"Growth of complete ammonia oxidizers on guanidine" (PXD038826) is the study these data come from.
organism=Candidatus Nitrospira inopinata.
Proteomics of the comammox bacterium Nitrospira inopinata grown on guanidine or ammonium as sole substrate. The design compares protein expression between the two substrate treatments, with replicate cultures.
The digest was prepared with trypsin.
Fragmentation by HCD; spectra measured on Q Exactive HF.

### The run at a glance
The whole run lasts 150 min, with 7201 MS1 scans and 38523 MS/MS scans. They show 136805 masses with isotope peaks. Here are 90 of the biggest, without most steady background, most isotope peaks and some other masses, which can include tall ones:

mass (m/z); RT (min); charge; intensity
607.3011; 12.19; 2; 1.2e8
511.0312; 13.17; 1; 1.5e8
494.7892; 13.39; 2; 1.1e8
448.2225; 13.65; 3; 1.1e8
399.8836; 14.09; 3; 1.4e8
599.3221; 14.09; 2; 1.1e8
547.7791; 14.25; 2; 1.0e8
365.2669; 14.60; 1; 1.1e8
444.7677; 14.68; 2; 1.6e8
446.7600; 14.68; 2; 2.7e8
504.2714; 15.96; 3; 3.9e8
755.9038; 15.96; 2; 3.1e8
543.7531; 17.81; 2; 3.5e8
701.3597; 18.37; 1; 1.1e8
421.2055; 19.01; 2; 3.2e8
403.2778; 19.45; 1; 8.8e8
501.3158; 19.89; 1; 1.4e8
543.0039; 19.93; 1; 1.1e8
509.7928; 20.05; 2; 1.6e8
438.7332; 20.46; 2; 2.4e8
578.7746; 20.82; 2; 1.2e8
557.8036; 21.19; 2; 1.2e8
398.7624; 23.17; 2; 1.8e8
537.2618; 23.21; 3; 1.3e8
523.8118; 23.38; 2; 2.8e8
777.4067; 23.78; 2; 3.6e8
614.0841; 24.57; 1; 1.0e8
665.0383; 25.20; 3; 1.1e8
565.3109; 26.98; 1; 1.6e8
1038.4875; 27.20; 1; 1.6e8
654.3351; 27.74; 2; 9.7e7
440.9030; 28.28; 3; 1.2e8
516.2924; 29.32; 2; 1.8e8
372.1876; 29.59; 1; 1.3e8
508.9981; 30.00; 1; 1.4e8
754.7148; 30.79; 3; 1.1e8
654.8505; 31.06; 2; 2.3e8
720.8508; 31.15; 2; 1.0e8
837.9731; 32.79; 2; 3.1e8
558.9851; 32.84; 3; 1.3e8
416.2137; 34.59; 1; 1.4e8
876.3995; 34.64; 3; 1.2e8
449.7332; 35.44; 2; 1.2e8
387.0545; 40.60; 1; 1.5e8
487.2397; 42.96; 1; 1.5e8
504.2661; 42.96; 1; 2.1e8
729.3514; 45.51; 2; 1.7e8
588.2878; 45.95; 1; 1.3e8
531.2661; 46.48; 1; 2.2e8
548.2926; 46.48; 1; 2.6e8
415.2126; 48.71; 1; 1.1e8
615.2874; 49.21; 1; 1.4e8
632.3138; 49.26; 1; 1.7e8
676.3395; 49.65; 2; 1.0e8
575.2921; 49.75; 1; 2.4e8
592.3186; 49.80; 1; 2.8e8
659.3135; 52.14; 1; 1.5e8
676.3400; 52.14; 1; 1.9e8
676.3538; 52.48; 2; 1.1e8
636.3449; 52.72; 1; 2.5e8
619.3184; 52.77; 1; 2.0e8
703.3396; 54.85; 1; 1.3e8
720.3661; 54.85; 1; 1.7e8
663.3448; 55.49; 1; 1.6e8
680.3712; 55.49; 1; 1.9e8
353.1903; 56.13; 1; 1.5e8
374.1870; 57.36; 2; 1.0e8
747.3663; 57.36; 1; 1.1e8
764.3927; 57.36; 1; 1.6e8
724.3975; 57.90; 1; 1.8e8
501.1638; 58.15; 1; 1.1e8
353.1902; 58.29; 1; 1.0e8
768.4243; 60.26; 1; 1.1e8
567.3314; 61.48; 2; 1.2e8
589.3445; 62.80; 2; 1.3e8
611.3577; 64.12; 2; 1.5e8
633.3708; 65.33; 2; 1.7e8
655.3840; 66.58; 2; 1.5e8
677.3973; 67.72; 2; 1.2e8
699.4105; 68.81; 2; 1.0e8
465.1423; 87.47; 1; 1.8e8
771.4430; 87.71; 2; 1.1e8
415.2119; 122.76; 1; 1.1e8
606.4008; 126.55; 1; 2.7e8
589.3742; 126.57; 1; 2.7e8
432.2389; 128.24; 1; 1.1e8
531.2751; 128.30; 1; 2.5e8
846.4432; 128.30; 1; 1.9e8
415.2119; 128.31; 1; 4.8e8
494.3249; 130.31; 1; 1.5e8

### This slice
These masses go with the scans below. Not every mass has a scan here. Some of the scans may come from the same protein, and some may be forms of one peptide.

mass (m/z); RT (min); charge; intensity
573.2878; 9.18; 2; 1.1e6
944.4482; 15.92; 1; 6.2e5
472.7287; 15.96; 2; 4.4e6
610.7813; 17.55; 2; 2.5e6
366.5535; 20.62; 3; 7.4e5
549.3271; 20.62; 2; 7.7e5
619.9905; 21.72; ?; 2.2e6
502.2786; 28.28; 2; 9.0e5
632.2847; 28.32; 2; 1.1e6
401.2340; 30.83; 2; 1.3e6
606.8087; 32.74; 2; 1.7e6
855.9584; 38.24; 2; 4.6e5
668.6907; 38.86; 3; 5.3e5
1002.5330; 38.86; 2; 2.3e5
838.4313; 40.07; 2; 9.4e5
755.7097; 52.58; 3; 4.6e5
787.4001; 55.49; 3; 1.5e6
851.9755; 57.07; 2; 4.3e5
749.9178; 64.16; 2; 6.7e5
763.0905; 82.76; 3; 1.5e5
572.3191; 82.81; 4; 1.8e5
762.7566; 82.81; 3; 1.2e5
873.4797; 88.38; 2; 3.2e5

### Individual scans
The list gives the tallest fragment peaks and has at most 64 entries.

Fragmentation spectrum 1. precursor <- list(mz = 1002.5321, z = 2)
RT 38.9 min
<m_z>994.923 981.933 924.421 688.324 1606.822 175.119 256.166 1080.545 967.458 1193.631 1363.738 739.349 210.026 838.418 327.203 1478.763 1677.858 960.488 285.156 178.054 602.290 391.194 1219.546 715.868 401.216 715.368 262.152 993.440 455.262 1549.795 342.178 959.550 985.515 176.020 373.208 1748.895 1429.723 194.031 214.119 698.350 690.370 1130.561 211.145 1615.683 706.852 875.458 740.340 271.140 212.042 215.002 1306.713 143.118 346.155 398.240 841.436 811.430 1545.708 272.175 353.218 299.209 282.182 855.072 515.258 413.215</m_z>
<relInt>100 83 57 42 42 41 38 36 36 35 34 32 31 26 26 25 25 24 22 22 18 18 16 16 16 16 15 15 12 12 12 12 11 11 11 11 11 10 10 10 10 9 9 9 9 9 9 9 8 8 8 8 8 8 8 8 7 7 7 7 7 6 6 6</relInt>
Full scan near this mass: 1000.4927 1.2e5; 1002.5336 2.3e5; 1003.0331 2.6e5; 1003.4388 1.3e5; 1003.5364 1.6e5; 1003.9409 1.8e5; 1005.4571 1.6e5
First choice: AAIAAGADGLLIEVHSNPER
Certainty: high
Not ruled out: none close
Peak identities:
* 175.119 = y1
* 256.166 = b3
* 271.140 = internal AAGA
* 299.209 = a4
* 327.203 = b4
* 398.240 = b5
* 401.216 = y3
* 455.262 = b6
* 515.258 = y4
* 602.290 = y5
* 698.350 = b9
* 739.349 = y6
* 811.430 = b10
* 838.418 = y7
* 967.458 = y8
* 1080.545 = y9
* 1193.631 = y10
* 1306.713 = y11
* 1363.738 = y12
* 1478.763 = y13
* 1549.795 = y14
* 1606.822 = y15
* 1677.858 = y16
* 1748.895 = y17

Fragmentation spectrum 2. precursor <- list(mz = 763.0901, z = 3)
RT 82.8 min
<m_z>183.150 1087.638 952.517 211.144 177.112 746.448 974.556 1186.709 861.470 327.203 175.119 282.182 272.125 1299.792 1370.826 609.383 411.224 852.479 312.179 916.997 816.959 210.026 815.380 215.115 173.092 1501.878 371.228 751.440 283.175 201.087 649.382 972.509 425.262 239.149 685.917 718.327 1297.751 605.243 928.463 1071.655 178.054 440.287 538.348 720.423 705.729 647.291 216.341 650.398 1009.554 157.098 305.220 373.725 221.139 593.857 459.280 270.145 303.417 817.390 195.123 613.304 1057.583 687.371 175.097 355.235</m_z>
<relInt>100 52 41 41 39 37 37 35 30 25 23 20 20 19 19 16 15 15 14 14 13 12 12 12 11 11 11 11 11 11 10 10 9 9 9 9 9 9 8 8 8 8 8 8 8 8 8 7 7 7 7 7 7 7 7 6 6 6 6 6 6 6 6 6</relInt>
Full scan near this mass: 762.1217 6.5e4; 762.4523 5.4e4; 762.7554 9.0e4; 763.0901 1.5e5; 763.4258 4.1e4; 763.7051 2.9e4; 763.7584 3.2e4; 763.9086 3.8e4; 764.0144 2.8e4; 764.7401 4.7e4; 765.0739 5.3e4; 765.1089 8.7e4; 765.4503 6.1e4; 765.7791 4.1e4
First choice: ATPIAEAMMALVLIDHALLHR selected as M+1
Certainty: high
Not ruled out: none close
Peak identities:
* 173.092 = b2
* 175.119 = y1
* 183.150 = internal PI-CO
* 201.087 = internal AE
* 211.144 = internal PI
* 270.145 = b3
* 272.125 = internal AEA
* 282.182 = internal PIA
* 312.179 = y2
* 373.725 = y6++
* 411.224 = internal PIAE
* 425.262 = y3
* 538.348 = y4
* 593.857 = y10++
* 609.383 = y5
* 613.304 = internal PIAEAM
* 650.398 = y11++
* 685.917 = y12++
* 746.448 = y6
* 751.440 = y13++
* 816.959 = y14++
* 852.479 = y15++
* 861.470 = y7
* 916.997 = y16++
* 952.517 = y17++
* 974.556 = y8
* 1057.583 = y19++
* 1087.638 = y9
* 1186.709 = y10
* 1299.792 = y11
* 1370.826 = y12
* 1501.878 = y13

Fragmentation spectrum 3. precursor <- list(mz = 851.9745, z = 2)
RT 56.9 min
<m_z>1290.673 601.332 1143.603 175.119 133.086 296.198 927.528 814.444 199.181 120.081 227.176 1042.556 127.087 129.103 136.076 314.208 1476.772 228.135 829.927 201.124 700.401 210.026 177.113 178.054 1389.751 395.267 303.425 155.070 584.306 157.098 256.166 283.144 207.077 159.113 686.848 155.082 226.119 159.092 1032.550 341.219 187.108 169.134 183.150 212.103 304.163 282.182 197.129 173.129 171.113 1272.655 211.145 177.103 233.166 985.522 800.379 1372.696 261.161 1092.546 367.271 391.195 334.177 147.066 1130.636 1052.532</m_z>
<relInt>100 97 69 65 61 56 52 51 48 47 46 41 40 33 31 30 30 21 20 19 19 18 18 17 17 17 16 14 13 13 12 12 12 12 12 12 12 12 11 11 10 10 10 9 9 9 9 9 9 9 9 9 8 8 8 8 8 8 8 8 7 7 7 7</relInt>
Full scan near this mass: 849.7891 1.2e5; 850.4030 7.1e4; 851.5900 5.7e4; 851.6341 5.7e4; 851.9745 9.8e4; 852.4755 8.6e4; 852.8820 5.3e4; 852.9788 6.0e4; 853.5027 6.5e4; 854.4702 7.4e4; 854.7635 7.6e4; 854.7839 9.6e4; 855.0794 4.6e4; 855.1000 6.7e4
First choice: ILSVFTDINVPISER
Certainty: high
Not ruled out: none close
Peak identities:
* 120.081 = imm F
* 159.113 = internal SV-CO
* 169.134 = internal VP-CO
* 173.129 = internal LS-CO
* 175.119 = y1
* 183.150 = internal PI-CO
* 187.108 = internal SV
* 197.129 = internal VP
* 199.181 = a2
* 201.124 = internal LS
* 211.145 = internal PI
* 227.176 = b2
* 228.135 = internal IN
* 296.198 = b3-H2O
* 304.163 = y2
* 314.208 = b3
* 334.177 = internal SVF
* 391.195 = y3
* 395.267 = b4-H2O
* 584.306 = y5-NH3
* 601.332 = y5
* 700.401 = y6
* 814.444 = y7
* 927.528 = y8
* 1042.556 = y9
* 1143.603 = y10
* 1272.655 = y11-H2O
* 1290.673 = y11
* 1389.751 = y12
* 1476.772 = y13

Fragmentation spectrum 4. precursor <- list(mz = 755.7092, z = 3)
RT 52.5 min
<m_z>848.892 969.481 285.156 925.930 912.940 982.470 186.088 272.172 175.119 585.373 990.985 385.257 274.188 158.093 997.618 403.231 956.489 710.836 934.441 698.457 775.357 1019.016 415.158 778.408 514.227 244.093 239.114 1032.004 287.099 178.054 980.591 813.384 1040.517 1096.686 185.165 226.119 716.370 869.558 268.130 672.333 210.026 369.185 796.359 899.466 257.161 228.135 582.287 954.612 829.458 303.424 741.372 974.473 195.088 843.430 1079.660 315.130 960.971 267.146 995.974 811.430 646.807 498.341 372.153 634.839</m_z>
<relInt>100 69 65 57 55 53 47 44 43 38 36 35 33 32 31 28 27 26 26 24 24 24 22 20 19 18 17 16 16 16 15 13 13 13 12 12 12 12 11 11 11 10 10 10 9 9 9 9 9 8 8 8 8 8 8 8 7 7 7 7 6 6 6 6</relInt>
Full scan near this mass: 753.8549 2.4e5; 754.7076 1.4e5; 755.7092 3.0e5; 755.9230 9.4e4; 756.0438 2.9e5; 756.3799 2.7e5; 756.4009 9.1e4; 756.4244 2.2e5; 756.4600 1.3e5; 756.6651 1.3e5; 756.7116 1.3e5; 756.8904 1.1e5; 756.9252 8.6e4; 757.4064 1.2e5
First choice: NAVIK(+43.01)FEQEFMGRGPDEVR
Certainty: fairly high
Not ruled out: none close
Peak identities:
* 158.093 = a2
* 175.119 = y1
* 186.088 = b2
* 257.161 = a3
* 267.146 = b3-H2O
* 268.130 = b3-NH3
* 274.188 = y2
* 285.156 = b3
* 403.231 = y3
* 582.287 = y10++
* 646.807 = y11++
* 672.333 = y6
* 710.836 = y12++
* 775.357 = y13++
* 848.892 = y14++
* 925.930 = y15-NH3++
* 934.441 = y15++
* 956.489 = b8-NH3
* 982.470 = y16-NH3++
* 990.985 = y16++
* 1032.004 = y17-NH3++
* 1040.517 = y17++

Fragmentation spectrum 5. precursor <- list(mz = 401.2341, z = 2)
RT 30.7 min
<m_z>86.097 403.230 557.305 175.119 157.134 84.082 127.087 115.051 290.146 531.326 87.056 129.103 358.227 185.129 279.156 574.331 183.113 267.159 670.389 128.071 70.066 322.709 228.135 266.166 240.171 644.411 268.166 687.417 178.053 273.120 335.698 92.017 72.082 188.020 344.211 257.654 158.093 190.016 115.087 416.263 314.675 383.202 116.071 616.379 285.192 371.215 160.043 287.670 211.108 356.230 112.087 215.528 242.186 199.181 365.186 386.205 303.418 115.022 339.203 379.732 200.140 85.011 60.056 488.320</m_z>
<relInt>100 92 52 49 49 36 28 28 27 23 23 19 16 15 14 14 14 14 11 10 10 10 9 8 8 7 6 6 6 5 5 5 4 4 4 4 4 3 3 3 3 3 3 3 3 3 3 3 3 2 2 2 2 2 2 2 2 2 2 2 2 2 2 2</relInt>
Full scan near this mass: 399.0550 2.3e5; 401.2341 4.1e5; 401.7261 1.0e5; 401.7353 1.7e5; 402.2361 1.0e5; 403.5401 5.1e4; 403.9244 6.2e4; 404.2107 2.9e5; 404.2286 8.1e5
First choice: (+43.01)-AAGASILR
Certainty: low
Not ruled out: NATLNLR (very low)
Peak identities (first sequence):
* 86.097 = imm L/I
* 87.056 = a1
* 112.087 = imm R-NH3
* 115.051 = b1
* 158.093 = a2
* 175.119 = y1
* 335.698 = y7-NH3++
* 344.211 = y7++
* 488.320 = y4
* 616.379 = y6
* 670.389 = y7-NH3
* 687.417 = y7

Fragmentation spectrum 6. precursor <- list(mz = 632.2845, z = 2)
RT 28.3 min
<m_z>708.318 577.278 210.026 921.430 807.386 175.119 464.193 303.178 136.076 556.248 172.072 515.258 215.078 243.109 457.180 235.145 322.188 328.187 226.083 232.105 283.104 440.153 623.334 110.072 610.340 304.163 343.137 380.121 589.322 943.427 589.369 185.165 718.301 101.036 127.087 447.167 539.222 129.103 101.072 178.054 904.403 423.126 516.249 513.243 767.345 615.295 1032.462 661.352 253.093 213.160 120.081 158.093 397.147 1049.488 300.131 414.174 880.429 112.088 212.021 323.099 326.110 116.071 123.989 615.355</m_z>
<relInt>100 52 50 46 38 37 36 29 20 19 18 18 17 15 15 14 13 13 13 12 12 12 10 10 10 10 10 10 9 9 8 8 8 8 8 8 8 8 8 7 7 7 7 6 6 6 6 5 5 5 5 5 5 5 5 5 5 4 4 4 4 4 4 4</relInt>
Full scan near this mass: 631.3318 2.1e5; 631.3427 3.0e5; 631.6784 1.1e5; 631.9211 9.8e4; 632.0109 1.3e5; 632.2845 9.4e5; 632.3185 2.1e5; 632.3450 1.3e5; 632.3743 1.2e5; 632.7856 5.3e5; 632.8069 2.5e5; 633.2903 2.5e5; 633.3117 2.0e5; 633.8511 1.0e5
First choice: (+43.01)-GNQNVMLC(+57.02)ER
Certainty: medium
Not ruled out: none close
Peak identities:
* 101.036 = b1
* 101.072 = imm Q
* 112.088 = imm R-NH3
* 158.093 = y1-NH3
* 175.119 = y1
* 215.078 = b2
* 243.109 = internal NQ
* 304.163 = y2
* 326.110 = b3-NH3
* 343.137 = b3
* 440.153 = b4-NH3
* 447.167 = y3-NH3
* 457.180 = b4
* 464.193 = y3
* 539.222 = b5-NH3
* 556.248 = b5
* 577.278 = y4
* 708.318 = y5
* 807.386 = y6
* 904.403 = y7-NH3
* 921.430 = y7
* 1032.462 = y8-NH3
* 1049.488 = y8

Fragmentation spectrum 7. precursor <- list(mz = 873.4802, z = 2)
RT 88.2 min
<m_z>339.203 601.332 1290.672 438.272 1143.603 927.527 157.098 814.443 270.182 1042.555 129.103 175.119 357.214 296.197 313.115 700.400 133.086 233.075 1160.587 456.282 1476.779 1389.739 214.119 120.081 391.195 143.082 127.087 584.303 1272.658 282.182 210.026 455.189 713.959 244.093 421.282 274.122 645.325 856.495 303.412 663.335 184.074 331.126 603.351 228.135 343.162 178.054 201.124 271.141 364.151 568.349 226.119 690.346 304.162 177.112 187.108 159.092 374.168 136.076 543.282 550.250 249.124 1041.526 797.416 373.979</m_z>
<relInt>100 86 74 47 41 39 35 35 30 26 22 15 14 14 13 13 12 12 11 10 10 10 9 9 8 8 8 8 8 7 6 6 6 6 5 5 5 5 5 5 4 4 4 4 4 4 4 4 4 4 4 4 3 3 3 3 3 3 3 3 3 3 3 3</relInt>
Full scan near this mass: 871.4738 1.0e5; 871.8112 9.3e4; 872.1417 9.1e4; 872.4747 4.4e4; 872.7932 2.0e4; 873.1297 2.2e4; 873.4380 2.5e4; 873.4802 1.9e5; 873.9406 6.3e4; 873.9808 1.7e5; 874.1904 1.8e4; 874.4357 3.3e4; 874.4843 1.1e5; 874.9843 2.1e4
Compared with scan 3, the neutral mass is about 43.01 Da heavier. The peaks in common include scan 3's y6, y7, y8, y9, y10, y11, y12 and y13. Moved by the same mass: that scan's b2 to 270.182, b3 to 357.214.
First choice: (+43.01)-ILSVFTDINVPISER
Certainty: fairly high
Not ruled out: none close
Peak identities:
* 120.081 = imm F
* 129.103 = a1
* 157.098 = b1
* 175.119 = y1
* 187.108 = internal SV
* 201.124 = internal LS
* 214.119 = internal NV
* 228.135 = internal IN
* 249.124 = internal FT
* 270.182 = b2
* 304.162 = y2
* 339.203 = b3-H2O
* 343.162 = internal DIN
* 357.214 = b3
* 364.151 = internal FTD
* 374.168 = y3-NH3
* 391.195 = y3
* 438.272 = b4-H2O
* 456.282 = b4
* 584.303 = y5-NH3
* 601.332 = y5
* 603.351 = b5
* 700.400 = y6
* 797.416 = y7-NH3
* 814.443 = y7
* 927.527 = y8
* 1042.555 = y9
* 1143.603 = y10
* 1272.658 = y11-H2O
* 1290.672 = y11
* 1389.739 = y12
* 1476.779 = y13

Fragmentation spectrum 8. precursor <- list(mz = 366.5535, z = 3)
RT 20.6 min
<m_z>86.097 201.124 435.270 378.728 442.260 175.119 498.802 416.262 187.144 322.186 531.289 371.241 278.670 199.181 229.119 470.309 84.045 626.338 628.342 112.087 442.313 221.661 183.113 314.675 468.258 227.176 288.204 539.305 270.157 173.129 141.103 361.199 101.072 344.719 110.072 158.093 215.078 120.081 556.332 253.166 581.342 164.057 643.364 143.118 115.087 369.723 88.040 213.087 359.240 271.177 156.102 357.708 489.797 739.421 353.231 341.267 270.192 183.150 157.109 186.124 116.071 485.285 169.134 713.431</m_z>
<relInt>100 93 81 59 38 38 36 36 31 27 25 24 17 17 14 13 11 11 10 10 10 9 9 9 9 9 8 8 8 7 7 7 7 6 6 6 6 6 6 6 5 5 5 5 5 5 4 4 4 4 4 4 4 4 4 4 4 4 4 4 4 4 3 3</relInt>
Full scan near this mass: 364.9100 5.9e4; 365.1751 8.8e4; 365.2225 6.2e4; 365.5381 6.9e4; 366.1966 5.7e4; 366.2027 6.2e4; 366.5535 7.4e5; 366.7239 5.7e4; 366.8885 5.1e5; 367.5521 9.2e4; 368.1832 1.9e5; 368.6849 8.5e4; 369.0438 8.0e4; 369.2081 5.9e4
First choice: DLILSPQRR
Certainty: fairly high
Not ruled out: none close
Peak identities:
* 84.045 = imm Q-NH3
* 86.097 = imm L/I
* 88.040 = a1
* 101.072 = imm Q
* 112.087 = imm R-NH3
* 157.109 = y1-H2O
* 158.093 = y1-NH3
* 175.119 = y1
* 199.181 = internal LI-CO
* 201.124 = a2
* 227.176 = internal LI
* 229.119 = b2
* 270.157 = y4-NH3++
* 278.670 = y4++
* 322.186 = y5++
* 369.723 = y6-H2O++
* 378.728 = y6++
* 435.270 = y7++
* 539.305 = y4-NH3
* 556.332 = y4
* 626.338 = y5-NH3
* 643.364 = y5
* 739.421 = y6-NH3

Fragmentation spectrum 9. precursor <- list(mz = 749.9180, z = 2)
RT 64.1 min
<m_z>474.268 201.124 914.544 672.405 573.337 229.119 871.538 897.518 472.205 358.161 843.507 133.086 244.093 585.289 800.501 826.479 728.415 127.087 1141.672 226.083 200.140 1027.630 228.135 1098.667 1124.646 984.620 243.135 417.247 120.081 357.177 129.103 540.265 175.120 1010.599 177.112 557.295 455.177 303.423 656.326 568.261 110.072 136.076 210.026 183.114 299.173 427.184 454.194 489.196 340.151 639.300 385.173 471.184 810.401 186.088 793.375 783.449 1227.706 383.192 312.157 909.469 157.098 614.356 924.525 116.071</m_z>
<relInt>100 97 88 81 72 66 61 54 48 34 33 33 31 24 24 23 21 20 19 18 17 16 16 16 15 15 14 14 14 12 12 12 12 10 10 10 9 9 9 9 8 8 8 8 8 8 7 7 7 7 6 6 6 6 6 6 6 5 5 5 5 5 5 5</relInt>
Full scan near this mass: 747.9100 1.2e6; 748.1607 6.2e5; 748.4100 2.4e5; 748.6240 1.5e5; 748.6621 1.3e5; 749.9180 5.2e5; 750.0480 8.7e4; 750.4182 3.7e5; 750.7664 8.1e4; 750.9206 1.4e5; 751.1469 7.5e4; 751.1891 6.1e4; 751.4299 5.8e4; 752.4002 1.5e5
First choice: DLENIAK(+43.01)VVGREL
Certainty: fairly high
Not ruled out: none close
Peak identities:
* 129.103 = internal VG-CO
* 157.098 = internal VG
* 200.140 = internal NI-CO
* 201.124 = a2
* 226.083 = internal EN-H2O
* 228.135 = internal NI
* 229.119 = b2
* 243.135 = y2-H2O
* 244.093 = internal EN
* 299.173 = internal NIA
* 340.151 = b3-H2O
* 357.177 = internal LEN
* 358.161 = b3
* 417.247 = y3
* 454.194 = b4-H2O
* 455.177 = b4-NH3
* 472.205 = b4
* 474.268 = y4
* 557.295 = a5
* 568.261 = b5-NH3
* 573.337 = y5
* 585.289 = b5
* 639.300 = b6-NH3
* 656.326 = b6
* 672.405 = y6
* 810.401 = b7-NH3
* 826.479 = y7-NH3
* 843.507 = y7
* 897.518 = y8-NH3
* 909.469 = b8-NH3
* 914.544 = y8
* 1010.599 = y9-NH3
* 1027.630 = y9
* 1124.646 = y10-NH3
* 1141.672 = y10

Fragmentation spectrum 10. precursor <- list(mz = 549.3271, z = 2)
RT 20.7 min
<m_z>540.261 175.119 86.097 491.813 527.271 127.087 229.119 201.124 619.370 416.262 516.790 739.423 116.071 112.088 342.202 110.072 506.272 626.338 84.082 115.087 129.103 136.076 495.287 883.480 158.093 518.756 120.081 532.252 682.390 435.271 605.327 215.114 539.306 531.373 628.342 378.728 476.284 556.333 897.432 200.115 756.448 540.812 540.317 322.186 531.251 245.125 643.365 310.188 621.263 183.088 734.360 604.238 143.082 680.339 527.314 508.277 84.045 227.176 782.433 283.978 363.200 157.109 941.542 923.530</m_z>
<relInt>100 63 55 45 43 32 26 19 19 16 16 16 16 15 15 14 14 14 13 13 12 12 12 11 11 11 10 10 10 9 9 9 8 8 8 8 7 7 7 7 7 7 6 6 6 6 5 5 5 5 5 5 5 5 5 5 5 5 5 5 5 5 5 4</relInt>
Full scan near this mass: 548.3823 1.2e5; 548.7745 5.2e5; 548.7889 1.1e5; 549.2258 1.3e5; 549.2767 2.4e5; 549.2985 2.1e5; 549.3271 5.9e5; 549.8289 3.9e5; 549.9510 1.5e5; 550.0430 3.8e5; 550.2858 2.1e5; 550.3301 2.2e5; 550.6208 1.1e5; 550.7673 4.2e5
The same neutral mass as scan 8, at another charge and at about the same time. Recurring here: that scan's b2, y1, y4, y5, y5++, y6++ and y7++.
First choice: DLILSPQRR
Certainty: fairly high
Not ruled out: none close
Peak identities:
* 84.045 = imm Q-NH3
* 86.097 = imm L/I
* 112.088 = imm R-NH3
* 157.109 = y1-H2O
* 158.093 = y1-NH3
* 175.119 = y1
* 201.124 = a2
* 229.119 = b2
* 322.186 = y5++
* 342.202 = b3
* 378.728 = y6++
* 435.271 = y7++
* 491.813 = y8++
* 539.306 = y4-NH3
* 540.317 = parent-H2O++
* 540.812 = parent-NH3++
* 556.333 = y4
* 626.338 = y5-NH3
* 643.365 = y5
* 739.423 = y6-NH3
* 756.448 = y6
* 923.530 = b8

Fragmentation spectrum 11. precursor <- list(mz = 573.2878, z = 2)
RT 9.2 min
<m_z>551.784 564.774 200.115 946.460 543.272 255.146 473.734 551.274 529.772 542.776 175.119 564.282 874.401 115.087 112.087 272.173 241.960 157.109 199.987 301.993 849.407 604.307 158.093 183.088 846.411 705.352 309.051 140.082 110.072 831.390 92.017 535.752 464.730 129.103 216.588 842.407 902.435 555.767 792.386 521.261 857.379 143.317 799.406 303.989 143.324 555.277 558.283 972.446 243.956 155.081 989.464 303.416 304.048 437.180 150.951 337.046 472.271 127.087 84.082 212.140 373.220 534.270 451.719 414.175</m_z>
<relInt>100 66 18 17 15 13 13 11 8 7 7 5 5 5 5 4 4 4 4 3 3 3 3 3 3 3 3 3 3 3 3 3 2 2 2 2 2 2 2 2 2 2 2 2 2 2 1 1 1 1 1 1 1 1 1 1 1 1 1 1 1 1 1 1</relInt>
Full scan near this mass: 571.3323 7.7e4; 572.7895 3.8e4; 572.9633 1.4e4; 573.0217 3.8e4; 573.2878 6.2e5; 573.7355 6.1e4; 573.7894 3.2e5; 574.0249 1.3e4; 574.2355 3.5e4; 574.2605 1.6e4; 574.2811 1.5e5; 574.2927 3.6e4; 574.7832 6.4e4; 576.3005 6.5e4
First choice: (+43.01)-RPGSTGSSTPR
Certainty: fairly high
Not ruled out: none close
Peak identities:
* 112.087 = imm R-NH3
* 127.087 = internal PG-CO
* 155.081 = internal PG
* 157.109 = y1-H2O
* 158.093 = y1-NH3
* 175.119 = y1
* 200.115 = b1
* 255.146 = y2-NH3
* 272.173 = y2
* 373.220 = y3
* 464.730 = y10-H2O++
* 473.734 = y10++
* 564.282 = parent-H2O++
* 564.774 = parent-NH3++
* 604.307 = y6
* 705.352 = y7
* 792.386 = y8
* 831.390 = y9-H2O
* 846.411 = a9
* 849.407 = y9
* 857.379 = b9-NH3
* 874.401 = b9
* 946.460 = y10

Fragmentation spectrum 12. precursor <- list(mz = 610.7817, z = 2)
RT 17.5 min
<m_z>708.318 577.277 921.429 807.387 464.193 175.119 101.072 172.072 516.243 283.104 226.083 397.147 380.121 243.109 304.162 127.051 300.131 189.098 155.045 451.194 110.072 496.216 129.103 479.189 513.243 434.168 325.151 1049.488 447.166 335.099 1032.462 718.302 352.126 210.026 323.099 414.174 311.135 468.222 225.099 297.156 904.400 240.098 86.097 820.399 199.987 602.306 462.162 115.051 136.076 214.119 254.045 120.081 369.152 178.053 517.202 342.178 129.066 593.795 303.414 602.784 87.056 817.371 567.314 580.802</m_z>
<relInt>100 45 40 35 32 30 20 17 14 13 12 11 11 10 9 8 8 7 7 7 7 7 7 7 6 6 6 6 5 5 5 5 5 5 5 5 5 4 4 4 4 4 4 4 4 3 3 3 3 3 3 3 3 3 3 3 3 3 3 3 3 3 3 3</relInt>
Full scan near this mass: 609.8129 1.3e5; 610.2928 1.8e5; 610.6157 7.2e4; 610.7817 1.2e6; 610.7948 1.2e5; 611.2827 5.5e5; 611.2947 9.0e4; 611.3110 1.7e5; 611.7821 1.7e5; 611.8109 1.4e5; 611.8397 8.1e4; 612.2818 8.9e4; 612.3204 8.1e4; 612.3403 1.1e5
First choice: GNQNVMLC(+57.02)ER
Certainty: high
Not ruled out: none close
Peak identities:
* 86.097 = imm L/I
* 87.056 = imm N
* 101.072 = imm Q
* 155.045 = b2-NH3
* 172.072 = b2
* 175.119 = y1
* 214.119 = internal NV
* 243.109 = internal NQ
* 283.104 = b3-NH3
* 300.131 = b3
* 304.162 = y2
* 342.178 = internal QNV
* 397.147 = b4-NH3
* 414.174 = b4
* 447.166 = y3-NH3
* 464.193 = y3
* 496.216 = b5-NH3
* 513.243 = b5
* 516.243 = y8-H2O++
* 577.277 = y4
* 708.318 = y5
* 807.387 = y6
* 904.400 = y7-NH3
* 921.429 = y7
* 1032.462 = y8-NH3
* 1049.488 = y8

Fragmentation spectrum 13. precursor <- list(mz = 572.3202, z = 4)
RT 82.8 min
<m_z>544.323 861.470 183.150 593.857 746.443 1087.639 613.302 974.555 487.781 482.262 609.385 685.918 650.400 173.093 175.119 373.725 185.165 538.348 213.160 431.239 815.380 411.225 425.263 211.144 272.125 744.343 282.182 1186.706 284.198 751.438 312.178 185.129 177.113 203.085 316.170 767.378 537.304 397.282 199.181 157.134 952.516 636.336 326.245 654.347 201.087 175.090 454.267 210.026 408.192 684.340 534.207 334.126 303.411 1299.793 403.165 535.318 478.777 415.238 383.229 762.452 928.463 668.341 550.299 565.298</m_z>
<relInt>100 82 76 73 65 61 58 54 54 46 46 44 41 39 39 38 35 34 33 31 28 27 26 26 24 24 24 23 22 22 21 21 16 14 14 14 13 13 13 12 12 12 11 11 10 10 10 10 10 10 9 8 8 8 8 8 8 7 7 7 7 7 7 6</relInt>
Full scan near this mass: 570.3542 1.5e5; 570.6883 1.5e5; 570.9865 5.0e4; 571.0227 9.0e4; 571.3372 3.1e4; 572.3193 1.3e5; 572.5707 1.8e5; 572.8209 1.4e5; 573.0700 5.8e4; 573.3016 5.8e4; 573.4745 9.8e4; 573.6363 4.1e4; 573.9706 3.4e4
First choice: ATPIAEAMMALVLIDHALLHR
Certainty: high
Not ruled out: none close
Peak identities:
* 157.134 = internal IA-CO
* 173.093 = b2
* 175.090 = internal AM-CO
* 175.119 = y1
* 183.150 = internal PI-CO
* 185.129 = internal IA
* 185.165 = internal LV-CO
* 201.087 = internal AE
* 203.085 = internal AM
* 211.144 = internal PI
* 213.160 = internal LV
* 272.125 = internal AEA
* 282.182 = internal PIA
* 284.198 = internal ALV
* 312.178 = y2
* 316.170 = internal MAL
* 326.245 = internal LVL
* 334.126 = internal AMM
* 373.725 = y6++
* 383.229 = b4
* 397.282 = internal ALVL
* 403.165 = internal AEAM
* 411.225 = internal PIAE
* 415.238 = internal MALV
* 425.263 = y3
* 431.239 = y7++
* 454.267 = b5
* 478.777 = y8-H2O++
* 482.262 = internal PIAEA
* 487.781 = y8++
* 535.318 = y9-H2O++
* 538.348 = y4
* 544.323 = y9++
* 565.298 = b6-H2O
* 593.857 = y10++
* 609.385 = y5
* 613.302 = internal PIAEAM
* 636.336 = b7-H2O
* 650.400 = y11++
* 654.347 = b7
* 685.918 = y12++
* 746.443 = y6
* 751.438 = y13++
* 767.378 = b8-H2O
* 861.470 = y7
* 952.516 = y17++
* 974.555 = y8
* 1087.639 = y9
* 1186.706 = y10
* 1299.793 = y11

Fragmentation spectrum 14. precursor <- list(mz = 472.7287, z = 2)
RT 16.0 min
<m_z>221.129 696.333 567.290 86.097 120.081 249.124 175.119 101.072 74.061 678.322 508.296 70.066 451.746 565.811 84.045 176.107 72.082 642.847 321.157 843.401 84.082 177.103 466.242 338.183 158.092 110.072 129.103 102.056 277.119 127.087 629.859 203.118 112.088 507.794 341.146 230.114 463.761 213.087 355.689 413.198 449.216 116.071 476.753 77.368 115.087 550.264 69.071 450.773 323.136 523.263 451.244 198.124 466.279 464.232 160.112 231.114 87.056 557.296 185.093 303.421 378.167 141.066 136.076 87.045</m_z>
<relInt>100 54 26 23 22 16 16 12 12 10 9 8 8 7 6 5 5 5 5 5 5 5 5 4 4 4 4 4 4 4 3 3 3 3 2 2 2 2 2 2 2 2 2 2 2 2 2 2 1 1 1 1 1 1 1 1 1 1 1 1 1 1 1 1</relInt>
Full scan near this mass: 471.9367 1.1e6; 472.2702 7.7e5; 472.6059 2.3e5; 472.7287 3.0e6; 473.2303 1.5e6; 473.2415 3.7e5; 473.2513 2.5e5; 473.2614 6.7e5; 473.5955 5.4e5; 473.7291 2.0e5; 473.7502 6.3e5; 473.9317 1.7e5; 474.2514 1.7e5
First choice: TFETQYR
Certainty: high
Not ruled out: none close
Peak identities:
* 74.061 = a1
* 84.045 = imm E-H2O
* 101.072 = imm Q
* 102.056 = imm E
* 112.088 = imm R-NH3
* 120.081 = imm F
* 136.076 = imm Y
* 158.092 = y1-NH3
* 175.119 = y1
* 221.129 = a2
* 230.114 = internal TQ
* 231.114 = b2-H2O
* 249.124 = b2
* 277.119 = internal FE
* 321.157 = y2-NH3
* 338.183 = y2
* 378.167 = b3
* 413.198 = y6-H2O++
* 449.216 = y3-NH3
* 466.242 = y3
* 550.264 = y4-NH3
* 567.290 = y4
* 678.322 = y5-H2O
* 696.333 = y5
* 843.401 = y6

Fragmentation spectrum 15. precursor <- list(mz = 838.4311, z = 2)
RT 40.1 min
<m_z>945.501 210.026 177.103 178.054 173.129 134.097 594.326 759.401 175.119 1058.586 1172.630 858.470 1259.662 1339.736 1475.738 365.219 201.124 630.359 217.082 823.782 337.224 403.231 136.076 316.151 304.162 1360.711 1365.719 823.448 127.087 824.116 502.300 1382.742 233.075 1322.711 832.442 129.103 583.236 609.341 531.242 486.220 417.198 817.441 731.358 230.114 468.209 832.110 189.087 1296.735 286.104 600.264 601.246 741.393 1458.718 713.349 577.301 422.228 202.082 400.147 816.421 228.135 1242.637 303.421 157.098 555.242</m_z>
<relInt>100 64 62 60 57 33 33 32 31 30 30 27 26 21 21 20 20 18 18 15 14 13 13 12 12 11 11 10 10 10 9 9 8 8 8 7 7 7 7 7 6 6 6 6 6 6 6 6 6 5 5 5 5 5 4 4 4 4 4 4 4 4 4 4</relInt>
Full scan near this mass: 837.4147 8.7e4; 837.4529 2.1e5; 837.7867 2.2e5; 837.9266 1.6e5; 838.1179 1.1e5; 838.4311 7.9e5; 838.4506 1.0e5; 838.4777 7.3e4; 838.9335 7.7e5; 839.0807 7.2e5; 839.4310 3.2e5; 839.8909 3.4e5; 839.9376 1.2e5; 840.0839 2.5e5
First choice: SIDTSNLSVEQVVER
Certainty: high
Not ruled out: none close
Peak identities:
* 173.129 = a2
* 175.119 = y1
* 189.087 = internal TS
* 201.124 = b2
* 202.082 = internal SN
* 217.082 = internal DT
* 228.135 = internal NL
* 304.162 = y2
* 316.151 = b3
* 403.231 = y3
* 417.198 = b4
* 486.220 = b5-H2O
* 502.300 = y4
* 600.264 = b6-H2O
* 601.246 = b6-NH3
* 630.359 = y5
* 713.349 = b7-H2O
* 731.358 = b7
* 741.393 = y6-H2O
* 759.401 = y6
* 858.470 = y7
* 945.501 = y8
* 1058.586 = y9
* 1172.630 = y10
* 1242.637 = y11-NH3
* 1259.662 = y11
* 1360.711 = y12
* 1458.718 = y13-NH3
* 1475.738 = y13

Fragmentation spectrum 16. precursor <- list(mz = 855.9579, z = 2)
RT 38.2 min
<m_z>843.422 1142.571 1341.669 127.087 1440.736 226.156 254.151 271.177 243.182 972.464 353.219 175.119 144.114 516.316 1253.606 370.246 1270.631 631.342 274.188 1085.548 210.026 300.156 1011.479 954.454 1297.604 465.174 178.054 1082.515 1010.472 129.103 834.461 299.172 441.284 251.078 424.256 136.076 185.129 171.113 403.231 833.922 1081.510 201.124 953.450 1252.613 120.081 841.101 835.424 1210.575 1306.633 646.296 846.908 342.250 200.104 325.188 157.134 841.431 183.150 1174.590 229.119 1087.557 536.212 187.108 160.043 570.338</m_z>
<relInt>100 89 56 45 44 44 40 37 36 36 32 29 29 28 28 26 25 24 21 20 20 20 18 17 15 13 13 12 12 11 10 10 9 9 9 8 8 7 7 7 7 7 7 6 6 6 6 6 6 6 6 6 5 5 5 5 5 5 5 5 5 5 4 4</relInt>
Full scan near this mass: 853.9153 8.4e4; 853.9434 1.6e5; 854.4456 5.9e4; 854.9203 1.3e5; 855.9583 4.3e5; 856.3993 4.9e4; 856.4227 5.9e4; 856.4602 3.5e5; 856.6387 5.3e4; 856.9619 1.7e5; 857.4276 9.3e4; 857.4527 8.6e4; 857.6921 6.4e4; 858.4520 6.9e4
First choice: K(+43.01)VVAQGLEPDDIEVR
Certainty: fairly high
Not ruled out: none close
Peak identities:
* 144.114 = a1
* 171.113 = internal VA
* 175.119 = y1
* 200.104 = internal AQ
* 201.124 = internal DI-CO
* 229.119 = internal DI
* 243.182 = a2
* 254.151 = b2-NH3
* 271.177 = b2
* 274.188 = y2
* 299.172 = internal VAQ
* 300.156 = internal GLE
* 342.250 = a3
* 353.219 = b3-NH3
* 370.246 = b3
* 403.231 = y3
* 424.256 = b4-NH3
* 441.284 = b4
* 516.316 = y4
* 631.342 = y5
* 843.422 = y7
* 954.454 = y8-H2O
* 972.464 = y8
* 1085.548 = y9
* 1142.571 = y10
* 1252.613 = y11-H2O
* 1253.606 = y11-NH3
* 1270.631 = y11
* 1341.669 = y12
* 1440.736 = y13

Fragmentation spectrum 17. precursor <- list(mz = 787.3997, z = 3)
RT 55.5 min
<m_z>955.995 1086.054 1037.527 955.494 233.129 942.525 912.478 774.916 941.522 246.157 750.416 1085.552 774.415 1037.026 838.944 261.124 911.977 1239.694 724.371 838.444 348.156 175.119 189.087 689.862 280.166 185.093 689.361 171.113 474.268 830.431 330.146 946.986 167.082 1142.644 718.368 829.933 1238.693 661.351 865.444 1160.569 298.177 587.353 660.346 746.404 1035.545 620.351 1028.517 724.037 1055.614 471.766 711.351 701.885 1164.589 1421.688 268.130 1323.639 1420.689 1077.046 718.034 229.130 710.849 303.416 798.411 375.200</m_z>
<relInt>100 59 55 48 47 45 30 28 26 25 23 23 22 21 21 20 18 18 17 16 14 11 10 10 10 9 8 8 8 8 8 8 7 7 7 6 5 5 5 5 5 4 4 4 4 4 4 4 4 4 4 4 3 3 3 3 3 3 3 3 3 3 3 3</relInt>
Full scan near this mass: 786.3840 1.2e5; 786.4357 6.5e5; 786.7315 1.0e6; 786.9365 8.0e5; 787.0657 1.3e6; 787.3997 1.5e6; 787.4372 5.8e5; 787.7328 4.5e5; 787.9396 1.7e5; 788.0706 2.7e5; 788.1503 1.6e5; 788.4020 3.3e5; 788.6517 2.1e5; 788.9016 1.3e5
First choice: TSPYSFQGLGREGLDYLVEAR selected as M+2
Certainty: high
Not ruled out: none close
Peak identities:
* 175.119 = y1
* 189.087 = b2
* 229.130 = y2-NH3
* 246.157 = y2
* 268.130 = b3-H2O
* 330.146 = internal SPY-H2O
* 348.156 = internal SPY
* 375.200 = y3
* 474.268 = y4
* 587.353 = y5
* 689.361 = y12++
* 689.862 = y12++ isotope
* 724.037 = y19+++
* 724.371 = y19+++ isotope
* 750.416 = y6
* 774.415 = y14++
* 774.916 = y14++ isotope
* 829.933 = y15-NH3++
* 830.431 = y15-NH3++ isotope
* 838.444 = y15++
* 838.944 = y15++ isotope
* 865.444 = y7
* 911.977 = y16++
* 912.478 = y16++ isotope
* 946.986 = y17-NH3++
* 955.494 = y17++
* 955.995 = y17++ isotope
* 1028.517 = y18-NH3++
* 1035.545 = y9
* 1037.026 = y18++
* 1037.527 = y18++ isotope
* 1077.046 = y19-NH3++
* 1085.552 = y19++
* 1086.054 = y19++ isotope
* 1164.589 = y10
* 1323.639 = b12

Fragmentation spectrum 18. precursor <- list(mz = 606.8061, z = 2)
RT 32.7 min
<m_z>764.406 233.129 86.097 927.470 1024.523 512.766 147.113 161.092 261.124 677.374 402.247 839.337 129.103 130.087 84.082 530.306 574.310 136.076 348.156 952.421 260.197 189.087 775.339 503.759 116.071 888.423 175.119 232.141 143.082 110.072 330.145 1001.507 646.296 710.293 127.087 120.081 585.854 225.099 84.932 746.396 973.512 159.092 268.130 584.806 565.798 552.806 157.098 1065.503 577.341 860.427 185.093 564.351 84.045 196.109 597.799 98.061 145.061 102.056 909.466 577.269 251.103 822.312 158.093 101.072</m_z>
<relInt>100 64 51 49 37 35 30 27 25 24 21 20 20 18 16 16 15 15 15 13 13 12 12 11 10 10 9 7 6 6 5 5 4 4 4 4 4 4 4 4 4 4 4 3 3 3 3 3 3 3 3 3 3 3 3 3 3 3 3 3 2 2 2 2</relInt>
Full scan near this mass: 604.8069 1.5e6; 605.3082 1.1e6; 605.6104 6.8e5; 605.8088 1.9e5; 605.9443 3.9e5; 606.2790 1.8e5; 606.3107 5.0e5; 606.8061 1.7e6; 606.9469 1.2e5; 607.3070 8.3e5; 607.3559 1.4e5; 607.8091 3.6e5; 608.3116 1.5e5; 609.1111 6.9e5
First choice: TSPYSFQGLGR
Certainty: high
Not ruled out: none close
Peak identities:
* 84.045 = imm Q-NH3
* 86.097 = imm L/I
* 101.072 = imm Q
* 120.081 = imm F
* 136.076 = imm Y
* 157.098 = internal SP-CO
* 158.093 = y1-NH3
* 161.092 = a2
* 175.119 = y1
* 185.093 = internal SP
* 189.087 = b2
* 232.141 = y2
* 233.129 = internal PY-CO
* 251.103 = internal YS
* 261.124 = internal PY
* 268.130 = b3-H2O
* 330.145 = internal SPY-H2O
* 348.156 = internal SPY
* 402.247 = y4
* 503.759 = y9-H2O++
* 512.766 = y9++
* 530.306 = y5
* 597.799 = parent-H2O++
* 677.374 = y6
* 746.396 = y7-H2O
* 764.406 = y7
* 909.466 = y8-H2O
* 927.470 = y8
* 1024.523 = y9

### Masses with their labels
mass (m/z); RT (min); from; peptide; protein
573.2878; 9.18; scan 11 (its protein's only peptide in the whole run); (+43.01)-RPGSTGSSTPR; Putative O-methyltransferase family protein (A0A0S4KQQ7) (rests on one peptide)
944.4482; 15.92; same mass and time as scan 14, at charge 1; TFETQYR; aroF
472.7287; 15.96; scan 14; TFETQYR; aroF
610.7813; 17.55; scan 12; GNQNVMLC(+57.02)ER; aroF
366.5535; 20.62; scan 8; DLILSPQRR; CBS domain-containing protein (A0A0S4KUY0)
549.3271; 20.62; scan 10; DLILSPQRR; CBS domain-containing protein (A0A0S4KUY0)
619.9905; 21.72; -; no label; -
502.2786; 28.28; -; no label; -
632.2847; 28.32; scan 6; (+43.01)-GNQNVMLC(+57.02)ER (uncertain); aroF, if the peptide is right
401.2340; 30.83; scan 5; (+43.01)-AAGASILR (only a guess); aroF, if the peptide is right
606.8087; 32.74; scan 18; TSPYSFQGLGR; aroF
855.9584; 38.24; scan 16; K(+43.01)VVAQGLEPDDIEVR; CBS domain-containing protein (A0A0S4KUY0)
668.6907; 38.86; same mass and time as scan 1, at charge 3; AAIAAGADGLLIEVHSNPER; aroF
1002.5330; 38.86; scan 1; AAIAAGADGLLIEVHSNPER; aroF
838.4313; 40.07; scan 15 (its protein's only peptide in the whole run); SIDTSNLSVEQVVER; cmk (rests on one peptide)
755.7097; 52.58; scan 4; NAVIK(+43.01)FEQEFMGRGPDEVR; Na+-translocating membrane potential-generating system MpsC domain-containing protein (A0A0S4KMZ9)
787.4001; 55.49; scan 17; TSPYSFQGLGREGLDYLVEAR selected as M+2; aroF
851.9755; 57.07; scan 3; ILSVFTDINVPISER; Na+-translocating membrane potential-generating system MpsC domain-containing protein (A0A0S4KMZ9)
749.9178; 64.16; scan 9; DLENIAK(+43.01)VVGREL; aroF
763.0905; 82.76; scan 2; ATPIAEAMMALVLIDHALLHR selected as M+1; aroC
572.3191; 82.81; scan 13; ATPIAEAMMALVLIDHALLHR; aroC
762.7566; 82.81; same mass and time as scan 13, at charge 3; ATPIAEAMMALVLIDHALLHR; aroC
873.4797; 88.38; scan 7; (+43.01)-ILSVFTDINVPISER; Na+-translocating membrane potential-generating system MpsC domain-containing protein (A0A0S4KMZ9)

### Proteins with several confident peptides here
- Scans 1, 9, 12, 14, 17 and 18: 6 peptides of Phospho-2-dehydro-3-deoxyheptonate aldolase (aroF, A0A0S4KUY1, Candidatus Nitrospira). These scans cover residues 134-154, 228-237, 241-247, 286-305 and 325-337 of its 337 residues. Scans 5 and 6 may belong here too.
- Scans 3, 4 and 7: 2 peptides of Na+-translocating membrane potential-generating system MpsC domain-containing protein (NITINOP_0836, A0A0S4KMZ9, Candidatus Nitrospira). These scans cover residues 7-25 and 85-99 of its 114 residues.
- Scans 8, 10 and 16: 2 peptides of CBS domain-containing protein (NITINOP_0482, A0A0S4KUY0, Candidatus Nitrospira). These scans cover residues 62-76 and 123-131 of its 247 residues.